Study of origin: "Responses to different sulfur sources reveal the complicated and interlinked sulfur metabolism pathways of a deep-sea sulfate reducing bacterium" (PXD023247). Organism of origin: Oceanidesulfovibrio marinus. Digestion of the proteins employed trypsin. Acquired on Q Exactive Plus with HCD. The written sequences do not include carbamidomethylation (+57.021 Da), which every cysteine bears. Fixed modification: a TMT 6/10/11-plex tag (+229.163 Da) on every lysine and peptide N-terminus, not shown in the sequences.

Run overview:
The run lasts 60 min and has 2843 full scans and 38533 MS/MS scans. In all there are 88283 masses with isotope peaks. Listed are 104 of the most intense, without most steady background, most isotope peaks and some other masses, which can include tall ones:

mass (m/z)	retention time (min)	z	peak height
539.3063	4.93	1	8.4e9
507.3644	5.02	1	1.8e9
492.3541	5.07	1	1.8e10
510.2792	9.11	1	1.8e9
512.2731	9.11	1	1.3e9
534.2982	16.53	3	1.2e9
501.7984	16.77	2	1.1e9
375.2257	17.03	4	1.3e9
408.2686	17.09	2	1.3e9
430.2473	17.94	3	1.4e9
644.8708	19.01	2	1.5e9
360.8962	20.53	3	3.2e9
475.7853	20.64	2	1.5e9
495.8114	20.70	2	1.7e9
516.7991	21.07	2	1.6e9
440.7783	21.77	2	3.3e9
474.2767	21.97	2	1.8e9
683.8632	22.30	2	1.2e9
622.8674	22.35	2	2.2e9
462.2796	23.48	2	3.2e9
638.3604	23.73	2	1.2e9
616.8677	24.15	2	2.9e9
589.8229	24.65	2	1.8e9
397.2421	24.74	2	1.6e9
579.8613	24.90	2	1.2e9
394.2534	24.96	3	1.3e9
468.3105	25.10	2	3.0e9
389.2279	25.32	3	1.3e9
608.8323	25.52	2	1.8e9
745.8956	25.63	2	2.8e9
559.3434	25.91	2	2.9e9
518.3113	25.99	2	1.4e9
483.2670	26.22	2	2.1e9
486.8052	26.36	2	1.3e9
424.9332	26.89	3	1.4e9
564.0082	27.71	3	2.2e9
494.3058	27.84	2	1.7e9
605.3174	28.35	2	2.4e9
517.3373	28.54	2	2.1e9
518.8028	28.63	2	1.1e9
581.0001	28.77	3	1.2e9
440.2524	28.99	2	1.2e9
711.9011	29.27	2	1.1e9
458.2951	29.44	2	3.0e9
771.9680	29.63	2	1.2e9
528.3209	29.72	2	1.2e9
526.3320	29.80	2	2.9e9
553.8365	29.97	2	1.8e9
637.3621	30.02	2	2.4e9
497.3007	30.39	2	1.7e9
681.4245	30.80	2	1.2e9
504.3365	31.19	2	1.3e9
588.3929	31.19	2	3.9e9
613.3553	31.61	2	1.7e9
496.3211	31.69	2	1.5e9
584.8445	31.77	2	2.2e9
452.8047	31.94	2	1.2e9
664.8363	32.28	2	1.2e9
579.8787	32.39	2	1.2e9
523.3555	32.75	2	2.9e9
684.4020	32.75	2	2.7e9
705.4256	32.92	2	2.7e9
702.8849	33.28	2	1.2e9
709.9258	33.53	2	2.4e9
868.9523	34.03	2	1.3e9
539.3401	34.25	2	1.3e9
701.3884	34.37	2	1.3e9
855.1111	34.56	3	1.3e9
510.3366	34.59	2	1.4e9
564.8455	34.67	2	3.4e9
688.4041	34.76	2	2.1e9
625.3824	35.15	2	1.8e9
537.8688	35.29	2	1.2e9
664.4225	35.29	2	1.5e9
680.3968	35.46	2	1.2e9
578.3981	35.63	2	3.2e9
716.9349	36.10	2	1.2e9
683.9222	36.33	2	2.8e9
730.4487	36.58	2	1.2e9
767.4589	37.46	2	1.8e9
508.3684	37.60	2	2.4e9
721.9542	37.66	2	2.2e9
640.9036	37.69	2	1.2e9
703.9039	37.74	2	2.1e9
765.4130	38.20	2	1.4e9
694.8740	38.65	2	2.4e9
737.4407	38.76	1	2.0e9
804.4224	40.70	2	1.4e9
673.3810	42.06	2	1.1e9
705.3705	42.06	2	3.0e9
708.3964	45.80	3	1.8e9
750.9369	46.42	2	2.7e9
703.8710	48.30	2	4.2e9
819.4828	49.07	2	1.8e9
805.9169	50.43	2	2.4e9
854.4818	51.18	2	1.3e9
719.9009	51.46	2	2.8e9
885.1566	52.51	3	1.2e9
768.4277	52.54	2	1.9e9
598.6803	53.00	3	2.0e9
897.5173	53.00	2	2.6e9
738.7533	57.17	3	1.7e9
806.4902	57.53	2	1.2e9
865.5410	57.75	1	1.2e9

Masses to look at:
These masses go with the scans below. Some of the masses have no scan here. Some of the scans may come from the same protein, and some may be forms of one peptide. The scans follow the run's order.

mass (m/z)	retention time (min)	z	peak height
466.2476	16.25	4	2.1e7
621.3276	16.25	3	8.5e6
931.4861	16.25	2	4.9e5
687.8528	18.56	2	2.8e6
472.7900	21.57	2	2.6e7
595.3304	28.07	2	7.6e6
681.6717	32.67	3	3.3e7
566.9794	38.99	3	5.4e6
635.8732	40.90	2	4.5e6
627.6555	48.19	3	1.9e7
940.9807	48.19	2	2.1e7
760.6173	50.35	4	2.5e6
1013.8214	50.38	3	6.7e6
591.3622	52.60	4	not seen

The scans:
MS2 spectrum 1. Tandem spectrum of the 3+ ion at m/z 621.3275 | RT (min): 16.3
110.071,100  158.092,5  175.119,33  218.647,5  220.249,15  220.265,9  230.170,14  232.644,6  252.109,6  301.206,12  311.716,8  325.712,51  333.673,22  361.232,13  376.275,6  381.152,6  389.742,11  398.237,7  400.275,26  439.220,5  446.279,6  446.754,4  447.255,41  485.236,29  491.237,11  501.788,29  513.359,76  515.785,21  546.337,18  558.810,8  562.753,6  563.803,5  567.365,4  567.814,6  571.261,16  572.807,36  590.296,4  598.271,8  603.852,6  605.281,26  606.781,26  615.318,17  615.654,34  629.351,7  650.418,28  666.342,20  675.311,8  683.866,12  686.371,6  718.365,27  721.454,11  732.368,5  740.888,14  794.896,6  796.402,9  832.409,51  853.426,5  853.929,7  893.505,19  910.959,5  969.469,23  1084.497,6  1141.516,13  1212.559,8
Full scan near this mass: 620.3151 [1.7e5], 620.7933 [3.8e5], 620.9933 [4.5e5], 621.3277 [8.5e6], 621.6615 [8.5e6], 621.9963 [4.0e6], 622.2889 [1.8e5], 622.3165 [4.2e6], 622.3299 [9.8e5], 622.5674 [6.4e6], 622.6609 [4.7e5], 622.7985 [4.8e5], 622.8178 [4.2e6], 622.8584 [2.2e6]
Explained peaks: y1 +R (175.119), y4 +CGV (491.237), y5 +N (605.281), y6 +L (718.365), y7 +N (832.409), y8 +H (969.469), y8^2+ (485.236), y9 +D (1084.497), y10 +G (1141.516), y10^2+ (571.261), y11 +A (1212.559), y11^2+ (606.781), y12^2+ +H (675.311), b1 +A (301.206), b2 +V (400.275), b3 +L (513.359), b4 +H (650.418), b4^2+ (325.712), b5 +A (721.454), b5^2+ (361.232), b6^2+ +G (389.742), b7 +D (893.505), b7^2+ (447.255), b8^2+ +H (515.785), b9^2+ +N (572.807), b10^2+ +L (629.351), b11^2+ +N (686.371), b13^2+ +CG (794.896), y1-NH3 (158.092), y10-NH3^2+ (562.753), y11-NH3^2+ (598.271), b9-H2O^2+ (563.803), prec-H2O^3+ (615.318), prec-NH3^3+ (615.654), internal HN (252.109), internal HAGD (381.152), immonium H (110.071), cleaved tag (230.170)
Best hit: AVLHAGDHNLNCGVR
Match confidence: 0.99

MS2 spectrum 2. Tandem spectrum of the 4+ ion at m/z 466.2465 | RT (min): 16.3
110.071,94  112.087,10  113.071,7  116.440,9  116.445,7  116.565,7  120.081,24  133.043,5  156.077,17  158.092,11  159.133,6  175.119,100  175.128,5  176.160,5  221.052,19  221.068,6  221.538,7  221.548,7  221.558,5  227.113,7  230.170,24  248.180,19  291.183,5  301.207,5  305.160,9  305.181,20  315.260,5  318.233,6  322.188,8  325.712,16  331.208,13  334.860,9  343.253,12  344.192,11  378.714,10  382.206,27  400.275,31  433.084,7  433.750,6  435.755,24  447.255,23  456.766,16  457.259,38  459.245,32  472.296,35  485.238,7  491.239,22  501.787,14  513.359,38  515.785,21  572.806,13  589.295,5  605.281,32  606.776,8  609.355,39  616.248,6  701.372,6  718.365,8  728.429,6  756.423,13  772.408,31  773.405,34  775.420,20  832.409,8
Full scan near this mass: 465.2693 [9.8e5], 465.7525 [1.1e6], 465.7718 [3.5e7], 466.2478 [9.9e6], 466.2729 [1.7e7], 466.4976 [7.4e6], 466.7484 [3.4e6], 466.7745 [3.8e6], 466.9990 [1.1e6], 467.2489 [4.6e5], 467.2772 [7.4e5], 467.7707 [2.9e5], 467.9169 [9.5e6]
The same neutral mass as scan 1, at another charge and at about the same time. The peaks in common include that scan's b9^2+, y1, y4, y5, y6, y7, y8^2+ and y11^2+.
Explained peaks: y1 +R (175.119), y3 +GV (331.208), y4 +C (491.239), y5 +N (605.281), y6 +L (718.365), y7 +N (832.409), y8^2+ +H (485.238), y11^2+ +AGD (606.776), b1 +A (301.207), b2 +V (400.275), b3 +L (513.359), b4^2+ +H (325.712), b7^2+ +AGD (447.255), b8^2+ +H (515.785), b8^3+ (344.192), b9^2+ +N (572.806), b9^3+ (382.206), y1-NH3 (158.092), internal LHA (322.188), immonium H (110.071), immonium R-NH3 (112.087), immonium C(cam) (133.043), cleaved tag (230.170)
Best hit: AVLHAGDHNLNCGVR
Match confidence: 0.99

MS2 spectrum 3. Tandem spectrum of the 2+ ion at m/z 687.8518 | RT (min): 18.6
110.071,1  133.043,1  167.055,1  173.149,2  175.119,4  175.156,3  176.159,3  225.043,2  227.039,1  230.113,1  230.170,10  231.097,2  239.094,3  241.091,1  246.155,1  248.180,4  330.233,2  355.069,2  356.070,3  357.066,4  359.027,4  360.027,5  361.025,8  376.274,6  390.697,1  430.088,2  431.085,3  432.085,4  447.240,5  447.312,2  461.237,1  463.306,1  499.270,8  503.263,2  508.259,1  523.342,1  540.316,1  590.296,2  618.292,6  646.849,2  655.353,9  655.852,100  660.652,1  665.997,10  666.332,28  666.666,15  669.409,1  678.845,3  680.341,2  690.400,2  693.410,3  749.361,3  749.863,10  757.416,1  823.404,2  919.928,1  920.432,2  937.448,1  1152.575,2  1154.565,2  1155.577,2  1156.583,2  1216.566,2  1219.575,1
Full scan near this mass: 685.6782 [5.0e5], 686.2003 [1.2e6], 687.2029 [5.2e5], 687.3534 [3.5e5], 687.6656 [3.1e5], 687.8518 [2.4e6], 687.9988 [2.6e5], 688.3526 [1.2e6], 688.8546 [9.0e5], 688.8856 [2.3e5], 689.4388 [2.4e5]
Explained peaks: y1 +K (376.274), y2 +F (523.342), y4 +M[Oxidation]S (757.416), b3 +GSE (503.263), b4 +D (618.292), y4-CH4SO (693.410), a4 (590.296), prec-CH4SO^2+ (655.852), prec-H2O^2+ (678.845), cleaved tag (230.170)
Best hit: GSEDM[Oxidation]SFK
Match confidence: 0.90

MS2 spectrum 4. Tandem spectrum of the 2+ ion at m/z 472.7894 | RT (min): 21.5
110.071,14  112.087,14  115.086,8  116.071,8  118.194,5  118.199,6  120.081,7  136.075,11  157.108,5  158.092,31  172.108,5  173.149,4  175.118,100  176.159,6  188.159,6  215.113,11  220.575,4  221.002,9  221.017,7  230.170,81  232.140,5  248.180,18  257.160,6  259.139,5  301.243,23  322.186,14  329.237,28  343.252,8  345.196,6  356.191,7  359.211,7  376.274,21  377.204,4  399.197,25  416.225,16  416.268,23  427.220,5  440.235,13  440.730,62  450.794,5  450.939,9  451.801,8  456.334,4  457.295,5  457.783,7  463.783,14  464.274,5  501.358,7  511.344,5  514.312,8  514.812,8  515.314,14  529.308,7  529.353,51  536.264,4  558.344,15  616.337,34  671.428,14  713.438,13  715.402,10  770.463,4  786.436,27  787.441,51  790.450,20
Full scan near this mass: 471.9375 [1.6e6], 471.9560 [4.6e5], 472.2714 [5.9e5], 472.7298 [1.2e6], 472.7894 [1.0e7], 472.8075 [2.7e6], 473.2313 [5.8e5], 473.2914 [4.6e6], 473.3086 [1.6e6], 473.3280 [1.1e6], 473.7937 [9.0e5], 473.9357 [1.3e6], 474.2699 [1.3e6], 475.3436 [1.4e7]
Explained peaks: y1 +R (175.118), y2 +G (232.140), y4 +PS (416.225), y5 +L (529.308), y6 +S (616.337), b1 +V (329.237), b2 +S (416.268), b3 +L (529.353), b5 +PS (713.438), b6 +G (770.463), y1-H2O (157.108), y1-NH3 (158.092), y2-NH3 (215.113), y4-NH3 (399.197), b3-H2O (511.344), a1 (301.243), a3 (501.358), prec-H2O^2+ (463.783), prec-NH3^2+ (464.274), immonium R-NH3 (112.087), cleaved tag (230.170)
Best hit: VSLPSGR
Match confidence: 0.95

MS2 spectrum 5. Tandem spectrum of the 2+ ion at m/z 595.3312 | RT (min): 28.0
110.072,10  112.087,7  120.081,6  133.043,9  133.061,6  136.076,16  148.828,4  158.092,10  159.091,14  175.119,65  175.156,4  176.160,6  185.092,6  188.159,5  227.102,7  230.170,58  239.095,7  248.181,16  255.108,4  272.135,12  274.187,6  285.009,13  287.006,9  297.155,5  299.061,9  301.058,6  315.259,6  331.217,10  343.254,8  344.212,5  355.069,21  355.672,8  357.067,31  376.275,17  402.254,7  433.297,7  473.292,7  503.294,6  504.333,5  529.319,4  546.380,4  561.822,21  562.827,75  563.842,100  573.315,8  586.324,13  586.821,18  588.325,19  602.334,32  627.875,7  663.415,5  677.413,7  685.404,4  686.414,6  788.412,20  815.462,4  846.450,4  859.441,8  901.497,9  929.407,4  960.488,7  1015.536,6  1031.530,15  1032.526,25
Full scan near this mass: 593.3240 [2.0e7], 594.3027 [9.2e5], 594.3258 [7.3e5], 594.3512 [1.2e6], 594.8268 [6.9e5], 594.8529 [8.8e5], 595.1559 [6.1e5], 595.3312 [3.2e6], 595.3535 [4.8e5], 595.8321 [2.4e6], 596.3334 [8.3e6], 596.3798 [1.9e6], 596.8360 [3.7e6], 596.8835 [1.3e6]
Explained peaks: y1 +R (175.119), y4 +WLN (588.325), y7 +AAE (859.441), b1 +T (331.217), b2 +A (402.254), b3 +A (473.292), b4 +E (602.334), b5 +W (788.412), b6 +L (901.497), b7 +N (1015.536), y1-NH3 (158.092), y2-NH3 (272.135), prec-H2O^2+ (586.324), prec-NH3^2+ (586.821), immonium R-NH3 (112.087), immonium W (159.091), cleaved tag (230.170)
Best hit: TAAEWLNR
Match confidence: 0.99

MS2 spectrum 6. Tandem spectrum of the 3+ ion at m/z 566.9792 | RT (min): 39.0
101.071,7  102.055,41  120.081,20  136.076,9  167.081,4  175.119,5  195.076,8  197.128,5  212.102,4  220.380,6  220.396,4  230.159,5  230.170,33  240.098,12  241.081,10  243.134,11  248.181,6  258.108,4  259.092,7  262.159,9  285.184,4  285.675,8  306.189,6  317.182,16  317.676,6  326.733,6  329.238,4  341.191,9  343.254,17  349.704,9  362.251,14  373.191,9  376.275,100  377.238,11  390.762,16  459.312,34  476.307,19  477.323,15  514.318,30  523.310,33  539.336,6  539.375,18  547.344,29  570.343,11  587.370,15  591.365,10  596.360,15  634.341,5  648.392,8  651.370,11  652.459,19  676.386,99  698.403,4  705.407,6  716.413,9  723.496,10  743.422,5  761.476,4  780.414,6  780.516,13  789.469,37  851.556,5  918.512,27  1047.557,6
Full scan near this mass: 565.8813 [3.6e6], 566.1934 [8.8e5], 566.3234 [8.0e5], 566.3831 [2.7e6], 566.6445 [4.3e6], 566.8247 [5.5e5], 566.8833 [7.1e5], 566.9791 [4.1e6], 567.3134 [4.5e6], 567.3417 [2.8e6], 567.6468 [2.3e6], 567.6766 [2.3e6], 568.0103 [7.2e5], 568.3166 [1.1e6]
Explained peaks: y1 +K (376.275), y2 +M[Oxidation] (523.310), y2^2+ (262.159), y3 +Q (651.370), y4 +E (780.414), b1 +F (377.238), b2 +V (476.307), b3 +A (547.344), b4 +E (676.386), b5 +L (789.469), b6 +E (918.512), b7 +E (1047.557), y2-CH4SO (459.312), y2-CH4SO^2+ (230.159), y3-CH4SO (587.370), y3-NH3 (634.341), y3-NH3^2+ (317.676), y4-CH4SO (716.413), a4 (648.392), a5 (761.476), internal EQ-H2O (240.098), internal EE-H2O (241.081), internal EL (243.134), internal EQ (258.108), internal EE (259.092), immonium Q (101.071), immonium E (102.055), immonium F (120.081), cleaved tag (230.170)
Best hit: FVAELEEQM[Oxidation]K with an M+1 precursor
Match confidence: 0.99

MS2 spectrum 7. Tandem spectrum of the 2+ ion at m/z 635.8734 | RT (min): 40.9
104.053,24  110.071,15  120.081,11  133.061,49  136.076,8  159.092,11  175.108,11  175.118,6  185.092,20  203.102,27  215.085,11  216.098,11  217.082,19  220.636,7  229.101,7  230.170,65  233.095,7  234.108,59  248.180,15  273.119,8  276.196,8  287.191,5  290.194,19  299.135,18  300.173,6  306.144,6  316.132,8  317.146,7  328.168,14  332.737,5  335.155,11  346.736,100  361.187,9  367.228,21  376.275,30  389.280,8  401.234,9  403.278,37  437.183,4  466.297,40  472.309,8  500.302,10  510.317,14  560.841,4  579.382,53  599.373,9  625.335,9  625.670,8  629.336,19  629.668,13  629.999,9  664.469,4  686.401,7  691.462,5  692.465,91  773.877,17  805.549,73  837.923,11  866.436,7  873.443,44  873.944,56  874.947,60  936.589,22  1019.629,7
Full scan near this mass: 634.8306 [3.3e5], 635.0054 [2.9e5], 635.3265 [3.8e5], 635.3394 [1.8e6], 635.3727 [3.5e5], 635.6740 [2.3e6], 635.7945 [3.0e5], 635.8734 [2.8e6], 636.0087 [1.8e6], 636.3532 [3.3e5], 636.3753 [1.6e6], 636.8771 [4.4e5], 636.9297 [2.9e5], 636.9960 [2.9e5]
Explained peaks: y1 +N (133.061), y2 +T (234.108), y3 +T (335.155), b1 +H (367.228), b2 +V (466.297), b3 +I (579.382), b4 +L (692.465), b4^2+ (346.736), b5 +L (805.549), b5^2+ (403.278), b6 +M (936.589), y2-H2O (216.098), y2-NH3 (217.082), y3-H2O (317.146), b7-H2O (1019.629), b7-H2O^2+ (510.317), b8-H2O^2+ (560.841), a4 (664.469), internal TT-CO (175.108), internal TT-H2O (185.092), internal TT (203.102), internal MT-H2O (215.085), internal MT (233.095), immonium M (104.053), immonium H (110.071), cleaved tag (230.170)
Best hit: HVILLMTTN
Match confidence: 0.99

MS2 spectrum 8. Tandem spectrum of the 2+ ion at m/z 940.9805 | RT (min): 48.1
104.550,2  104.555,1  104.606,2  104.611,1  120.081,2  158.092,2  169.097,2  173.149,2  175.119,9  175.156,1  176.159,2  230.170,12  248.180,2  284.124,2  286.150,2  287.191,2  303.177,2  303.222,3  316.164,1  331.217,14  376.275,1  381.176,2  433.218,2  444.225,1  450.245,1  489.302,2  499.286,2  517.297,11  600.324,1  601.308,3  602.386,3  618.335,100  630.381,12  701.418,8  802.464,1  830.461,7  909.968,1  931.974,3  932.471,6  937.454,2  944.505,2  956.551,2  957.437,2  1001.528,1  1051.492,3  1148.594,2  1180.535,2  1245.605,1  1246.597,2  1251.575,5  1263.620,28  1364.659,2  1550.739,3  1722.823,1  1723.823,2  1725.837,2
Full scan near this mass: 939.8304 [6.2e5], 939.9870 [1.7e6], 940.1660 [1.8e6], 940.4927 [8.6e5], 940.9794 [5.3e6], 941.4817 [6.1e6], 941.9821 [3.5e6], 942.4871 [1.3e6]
Explained peaks: y1 +R (175.119), y3 +GA (303.177), y4 +F (450.245), y6 +PA (618.335), y9 +GFD (937.454), y10 +N (1051.492), y11 +E (1180.535), y12 +A (1251.575), y13 +L (1364.659), y14 +W (1550.739), b1 +T (331.217), b2 +W (517.297), b3 +L (630.381), b4 +A (701.418), b5 +E (830.461), b6 +N (944.505), b7 +G (1001.528), b8 +F (1148.594), b9 +D (1263.620), y1-NH3 (158.092), y3-NH3 (286.150), y4-NH3 (433.218), y6-NH3 (601.308), b2-H2O (499.286), b9-H2O (1245.605), b9-NH3 (1246.597), a1 (303.222), a2 (489.302), a3 (602.386), a5 (802.464), prec-H2O^2+ (931.974), prec-NH3^2+ (932.471), internal PA (169.097), internal DPA (284.124), internal PAF (316.164), internal PAFGA (444.225), immonium F (120.081), cleaved tag (230.170)
Best hit: TWLAENGFDPAFGAR
Match confidence: 0.99

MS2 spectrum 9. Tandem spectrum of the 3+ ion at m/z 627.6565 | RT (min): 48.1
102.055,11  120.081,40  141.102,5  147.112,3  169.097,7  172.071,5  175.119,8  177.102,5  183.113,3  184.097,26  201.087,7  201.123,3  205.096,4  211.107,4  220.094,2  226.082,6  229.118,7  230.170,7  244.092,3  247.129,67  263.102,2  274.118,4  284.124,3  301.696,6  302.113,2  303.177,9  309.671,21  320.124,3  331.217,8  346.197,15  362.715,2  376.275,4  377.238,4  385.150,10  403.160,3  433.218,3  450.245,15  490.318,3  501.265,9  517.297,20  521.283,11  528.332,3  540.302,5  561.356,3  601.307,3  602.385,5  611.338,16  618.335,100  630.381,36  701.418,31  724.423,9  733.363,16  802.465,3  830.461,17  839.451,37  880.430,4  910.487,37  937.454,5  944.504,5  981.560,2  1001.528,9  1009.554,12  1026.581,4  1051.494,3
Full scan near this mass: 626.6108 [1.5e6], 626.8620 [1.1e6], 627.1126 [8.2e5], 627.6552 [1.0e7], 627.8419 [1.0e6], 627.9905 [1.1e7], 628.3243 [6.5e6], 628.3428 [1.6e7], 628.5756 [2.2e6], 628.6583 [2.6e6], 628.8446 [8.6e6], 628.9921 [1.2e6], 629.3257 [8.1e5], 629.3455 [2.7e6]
The same neutral mass as scan 8, at another charge and at about the same time. The peaks in common include scan 8's b6, b7, y1, y3, y4, y6, y9 and y10.
Explained peaks: y1 +R (175.119), y3 +GA (303.177), y4 +F (450.245), y5 +A (521.283), y6 +P (618.335), y6^2+ (309.671), y7 +D (733.363), y8 +F (880.430), y9 +G (937.454), y10 +N (1051.494), b1 +T (331.217), b2 +W (517.297), b3 +L (630.381), b4 +A (701.418), b5 +E (830.461), b6 +N (944.504), b7 +G (1001.528), y4-NH3 (433.218), y6-NH3 (601.307), a3 (602.385), a5 (802.465), internal PA-CO (141.102), internal PA (169.097), internal NG (172.071), internal GF-CO (177.102), internal AE (201.087), internal GF (205.096), internal EN-H2O (226.082), internal EN (244.092), internal FD (263.102), internal DPA (284.124), internal GFD (320.124), immonium E (102.055), immonium F (120.081), cleaved tag (230.170)
Best hit: TWLAENGFDPAFGAR
Match confidence: 0.99

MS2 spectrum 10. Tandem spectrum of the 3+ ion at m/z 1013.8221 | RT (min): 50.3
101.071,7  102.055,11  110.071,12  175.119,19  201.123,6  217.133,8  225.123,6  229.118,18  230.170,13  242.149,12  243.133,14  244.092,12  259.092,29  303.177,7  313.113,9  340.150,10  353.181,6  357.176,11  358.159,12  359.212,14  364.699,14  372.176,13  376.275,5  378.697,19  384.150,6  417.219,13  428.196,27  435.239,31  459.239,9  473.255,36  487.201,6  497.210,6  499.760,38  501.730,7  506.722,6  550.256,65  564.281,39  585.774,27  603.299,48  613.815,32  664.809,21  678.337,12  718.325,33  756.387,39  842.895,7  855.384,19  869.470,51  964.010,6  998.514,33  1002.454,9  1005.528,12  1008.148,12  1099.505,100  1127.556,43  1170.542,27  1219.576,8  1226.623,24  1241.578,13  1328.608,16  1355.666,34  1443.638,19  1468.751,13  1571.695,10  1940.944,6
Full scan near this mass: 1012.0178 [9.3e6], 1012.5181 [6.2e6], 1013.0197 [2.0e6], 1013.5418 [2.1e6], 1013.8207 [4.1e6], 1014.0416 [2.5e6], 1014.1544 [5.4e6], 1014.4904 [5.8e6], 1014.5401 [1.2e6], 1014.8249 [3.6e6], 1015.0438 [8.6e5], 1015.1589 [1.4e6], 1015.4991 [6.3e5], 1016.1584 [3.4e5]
Explained peaks: y1 +R (175.119), y2 +Q (303.177), y3 +N (417.219), y4 +W (603.299), y5 +D (718.325), y6 +H (855.384), y6^2+ (428.196), y7 +F (1002.454), y7^2+ (501.730), y8 +P (1099.505), y8^2+ (550.256), y9 +A (1170.542), y9^2+ (585.774), y10 +A (1241.578), y11 +S (1328.608), y11^2+ (664.809), y12 +D (1443.638), y13 +Q (1571.695), y14^2+ +L (842.895), b1 +E (359.212), b2 +N (473.255), b4 +PW (756.387), b5 +L (869.470), b6 +E (998.514), b7 +E (1127.556), b8 +V (1226.623), b9 +E (1355.666), b10 +L (1468.751), b15 (1940.944), prec-NH3^3+ (1008.148), internal EV-CO (201.123), internal LE-H2O (225.123), internal EV (229.118), internal LQ (242.149), internal LE (243.133), internal QD (244.092), internal EE (259.092), internal EEV-H2O (340.150), internal LQD (357.176), internal EEV (358.159), internal LEE (372.176), internal EEVE (487.201), internal PFHD (497.210), immonium Q (101.071), immonium E (102.055), immonium H (110.071), cleaved tag (230.170)
Best hit: ENPWLEEVELQDSAAPFHDWNQR
Match confidence: 0.99

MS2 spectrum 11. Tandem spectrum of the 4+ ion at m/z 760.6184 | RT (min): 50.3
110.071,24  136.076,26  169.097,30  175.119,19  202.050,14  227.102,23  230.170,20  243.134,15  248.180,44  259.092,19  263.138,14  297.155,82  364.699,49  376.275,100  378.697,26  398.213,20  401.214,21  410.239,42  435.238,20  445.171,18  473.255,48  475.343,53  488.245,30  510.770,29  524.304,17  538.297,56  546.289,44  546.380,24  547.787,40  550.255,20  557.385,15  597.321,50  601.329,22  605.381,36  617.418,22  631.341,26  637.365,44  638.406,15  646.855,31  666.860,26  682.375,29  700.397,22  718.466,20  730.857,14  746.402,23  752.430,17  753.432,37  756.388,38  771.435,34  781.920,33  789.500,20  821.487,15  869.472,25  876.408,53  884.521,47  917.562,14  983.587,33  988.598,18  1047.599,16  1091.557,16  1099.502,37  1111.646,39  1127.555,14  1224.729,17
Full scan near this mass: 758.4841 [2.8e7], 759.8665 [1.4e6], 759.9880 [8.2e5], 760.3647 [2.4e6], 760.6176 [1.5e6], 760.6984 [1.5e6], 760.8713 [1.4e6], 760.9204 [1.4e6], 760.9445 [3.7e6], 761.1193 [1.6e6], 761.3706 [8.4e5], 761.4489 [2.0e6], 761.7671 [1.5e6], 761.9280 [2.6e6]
Same neutral mass as scan 10, at another charge and at about the same time. Recurring here: that scan's b2, b4, b5, b7, y1, y8 and y8^2+.
Explained peaks: y1 +R (175.119), y8 (1099.502), y8^2+ (550.255), b2 +EN (473.255), b4 +PW (756.388), b5 +L (869.472), b7 +EE (1127.555), immonium H (110.071), cleaved tag (230.170)
Best hit: ENPWLEEVELQDSAAPFHDWNQR
Match confidence: 0.90
Probable co-eluting peptide: EEVAHIGEVVAQAITQK (3+), giving y1 (376.275), y3 (605.381), y4 (718.466), y5 (789.500), y6 (917.562), y7 (988.598)

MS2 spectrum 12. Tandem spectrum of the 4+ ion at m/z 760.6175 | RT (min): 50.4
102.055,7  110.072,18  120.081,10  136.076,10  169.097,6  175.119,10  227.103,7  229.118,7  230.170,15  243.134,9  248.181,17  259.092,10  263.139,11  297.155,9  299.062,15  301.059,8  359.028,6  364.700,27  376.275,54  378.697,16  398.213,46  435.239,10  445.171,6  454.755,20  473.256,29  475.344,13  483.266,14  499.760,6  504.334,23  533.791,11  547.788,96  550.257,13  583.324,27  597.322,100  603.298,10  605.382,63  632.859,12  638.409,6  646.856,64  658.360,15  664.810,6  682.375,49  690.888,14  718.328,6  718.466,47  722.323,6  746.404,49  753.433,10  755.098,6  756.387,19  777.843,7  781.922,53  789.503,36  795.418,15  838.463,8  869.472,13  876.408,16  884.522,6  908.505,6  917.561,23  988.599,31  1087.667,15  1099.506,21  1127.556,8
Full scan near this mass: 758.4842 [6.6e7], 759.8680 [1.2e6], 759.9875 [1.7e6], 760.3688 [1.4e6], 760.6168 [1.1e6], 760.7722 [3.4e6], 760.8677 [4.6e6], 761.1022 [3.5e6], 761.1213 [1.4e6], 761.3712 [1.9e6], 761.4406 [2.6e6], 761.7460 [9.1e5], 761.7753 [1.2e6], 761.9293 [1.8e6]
Same neutral mass as scan 10, in a different charge state and at about the same time. The peaks in common include scan 10's b5, b7, y1, y4, y5, y8, y8^2+ and y11^2+.
Explained peaks: y1 +R (175.119), y4 +WNQ (603.298), y5 +D (718.328), y8 +PFH (1099.506), y8^2+ (550.257), y11^2+ +SAA (664.810), y12^2+ +D (722.323), b2 +EN (473.256), b4 +PW (756.387), b5 +L (869.472), b7 +EE (1127.556), y13-NH3^2+ (777.843), immonium E (102.055), immonium H (110.072), immonium F (120.081), cleaved tag (230.170)
Best hit: ENPWLEEVELQDSAAPFHDWNQR
Match confidence: 0.90
Probable co-eluting peptide: EEVAHIGEVVAQAITQK (3+), giving y1 (376.275), y2 (504.334), y3 (605.382), b4 (658.360), y4 (718.466), y5 (789.503), b5 (795.418), b6 (908.505), y6 (917.561), y7 (988.599), y8 (1087.667)

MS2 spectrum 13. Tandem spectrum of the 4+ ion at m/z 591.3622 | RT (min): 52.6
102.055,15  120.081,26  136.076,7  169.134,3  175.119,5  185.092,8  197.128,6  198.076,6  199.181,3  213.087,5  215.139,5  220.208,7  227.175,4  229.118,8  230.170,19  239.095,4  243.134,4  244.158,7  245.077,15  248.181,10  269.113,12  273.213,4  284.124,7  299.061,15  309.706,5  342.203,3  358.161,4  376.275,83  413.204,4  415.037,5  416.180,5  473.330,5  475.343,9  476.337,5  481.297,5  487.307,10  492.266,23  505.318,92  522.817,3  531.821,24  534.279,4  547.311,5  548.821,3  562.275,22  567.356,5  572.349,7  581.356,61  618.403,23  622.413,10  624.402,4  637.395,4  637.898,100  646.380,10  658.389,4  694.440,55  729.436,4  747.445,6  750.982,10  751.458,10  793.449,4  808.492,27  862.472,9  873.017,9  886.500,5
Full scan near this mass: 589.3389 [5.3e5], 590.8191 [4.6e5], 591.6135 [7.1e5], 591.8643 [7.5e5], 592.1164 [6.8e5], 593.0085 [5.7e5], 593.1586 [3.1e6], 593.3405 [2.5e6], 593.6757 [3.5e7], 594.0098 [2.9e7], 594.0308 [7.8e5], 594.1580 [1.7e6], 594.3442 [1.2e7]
Explained peaks: y1 +K (376.275), y2 +E (505.318), y3 +I (618.403), y3^2+ (309.706), y4 +E (747.445), y5 +D (862.472), b4^2+ (481.297), b5^2+ +T (531.821), b6^2+ +V (581.356), b7^2+ +L (637.898), b8^2+ +L (694.440), b9^2+ +L (750.982), b10^2+ +D (808.492), b11^2+ +E (873.017), y2-H2O (487.307), y2-H2O^2+ (244.158), y4-H2O (729.436), b5-H2O^2+ (522.817), b6-H2O^2+ (572.349), internal LL-CO (199.181), internal EI-CO (215.139), internal LL (227.175), internal LD (229.118), internal EI (243.134), internal DE (245.077), internal LLD (342.203), internal LDE (358.161), immonium E (102.055), immonium Y (136.076), cleaved tag (230.170)
Best hit: KNPYTVLLLDEIEK
Match confidence: 0.99

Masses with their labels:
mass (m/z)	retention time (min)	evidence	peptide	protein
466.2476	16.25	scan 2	AVLHAGDHNLNCGVR	DUF3536 domain-containing protein (A0A6P1ZH06)
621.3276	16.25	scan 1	AVLHAGDHNLNCGVR	DUF3536 domain-containing protein (A0A6P1ZH06)
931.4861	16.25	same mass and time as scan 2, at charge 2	AVLHAGDHNLNCGVR	DUF3536 domain-containing protein (A0A6P1ZH06)
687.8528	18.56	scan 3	GSEDM[Oxidation]SFK	clpA
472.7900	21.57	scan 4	VSLPSGR	DUF3536 domain-containing protein (A0A6P1ZH06)
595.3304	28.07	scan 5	TAAEWLNR	DUF3536 domain-containing protein (A0A6P1ZH06)
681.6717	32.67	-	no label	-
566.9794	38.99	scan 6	FVAELEEQM[Oxidation]K with an M+1 precursor	clpA
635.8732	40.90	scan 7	HVILLMTTN	clpA
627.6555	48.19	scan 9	TWLAENGFDPAFGAR	clpA
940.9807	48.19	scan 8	TWLAENGFDPAFGAR	clpA
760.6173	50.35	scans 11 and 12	ENPWLEEVELQDSAAPFHDWNQR	DUF3536 domain-containing protein (A0A6P1ZH06)
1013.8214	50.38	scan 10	ENPWLEEVELQDSAAPFHDWNQR	DUF3536 domain-containing protein (A0A6P1ZH06)
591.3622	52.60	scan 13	KNPYTVLLLDEIEK	clpA

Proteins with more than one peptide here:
- Scans 1, 2, 4, 5, 10, 11 and 12: 4 peptides of DUF3536 domain-containing protein (DQK91_14060, A0A6P1ZH06). These scans cover residues 17-39, 227-233, 581-595 and 736-743 of its 825 residues.
- Scans 3, 6, 7, 8, 9 and 13: 5 peptides of ATP-dependent Clp protease ATP-binding subunit ClpA (clpA, A0A6P1ZJ79). These scans cover residues 554-567, 597-605, 622-629, 667-676 and 690-704 of its 778 residues.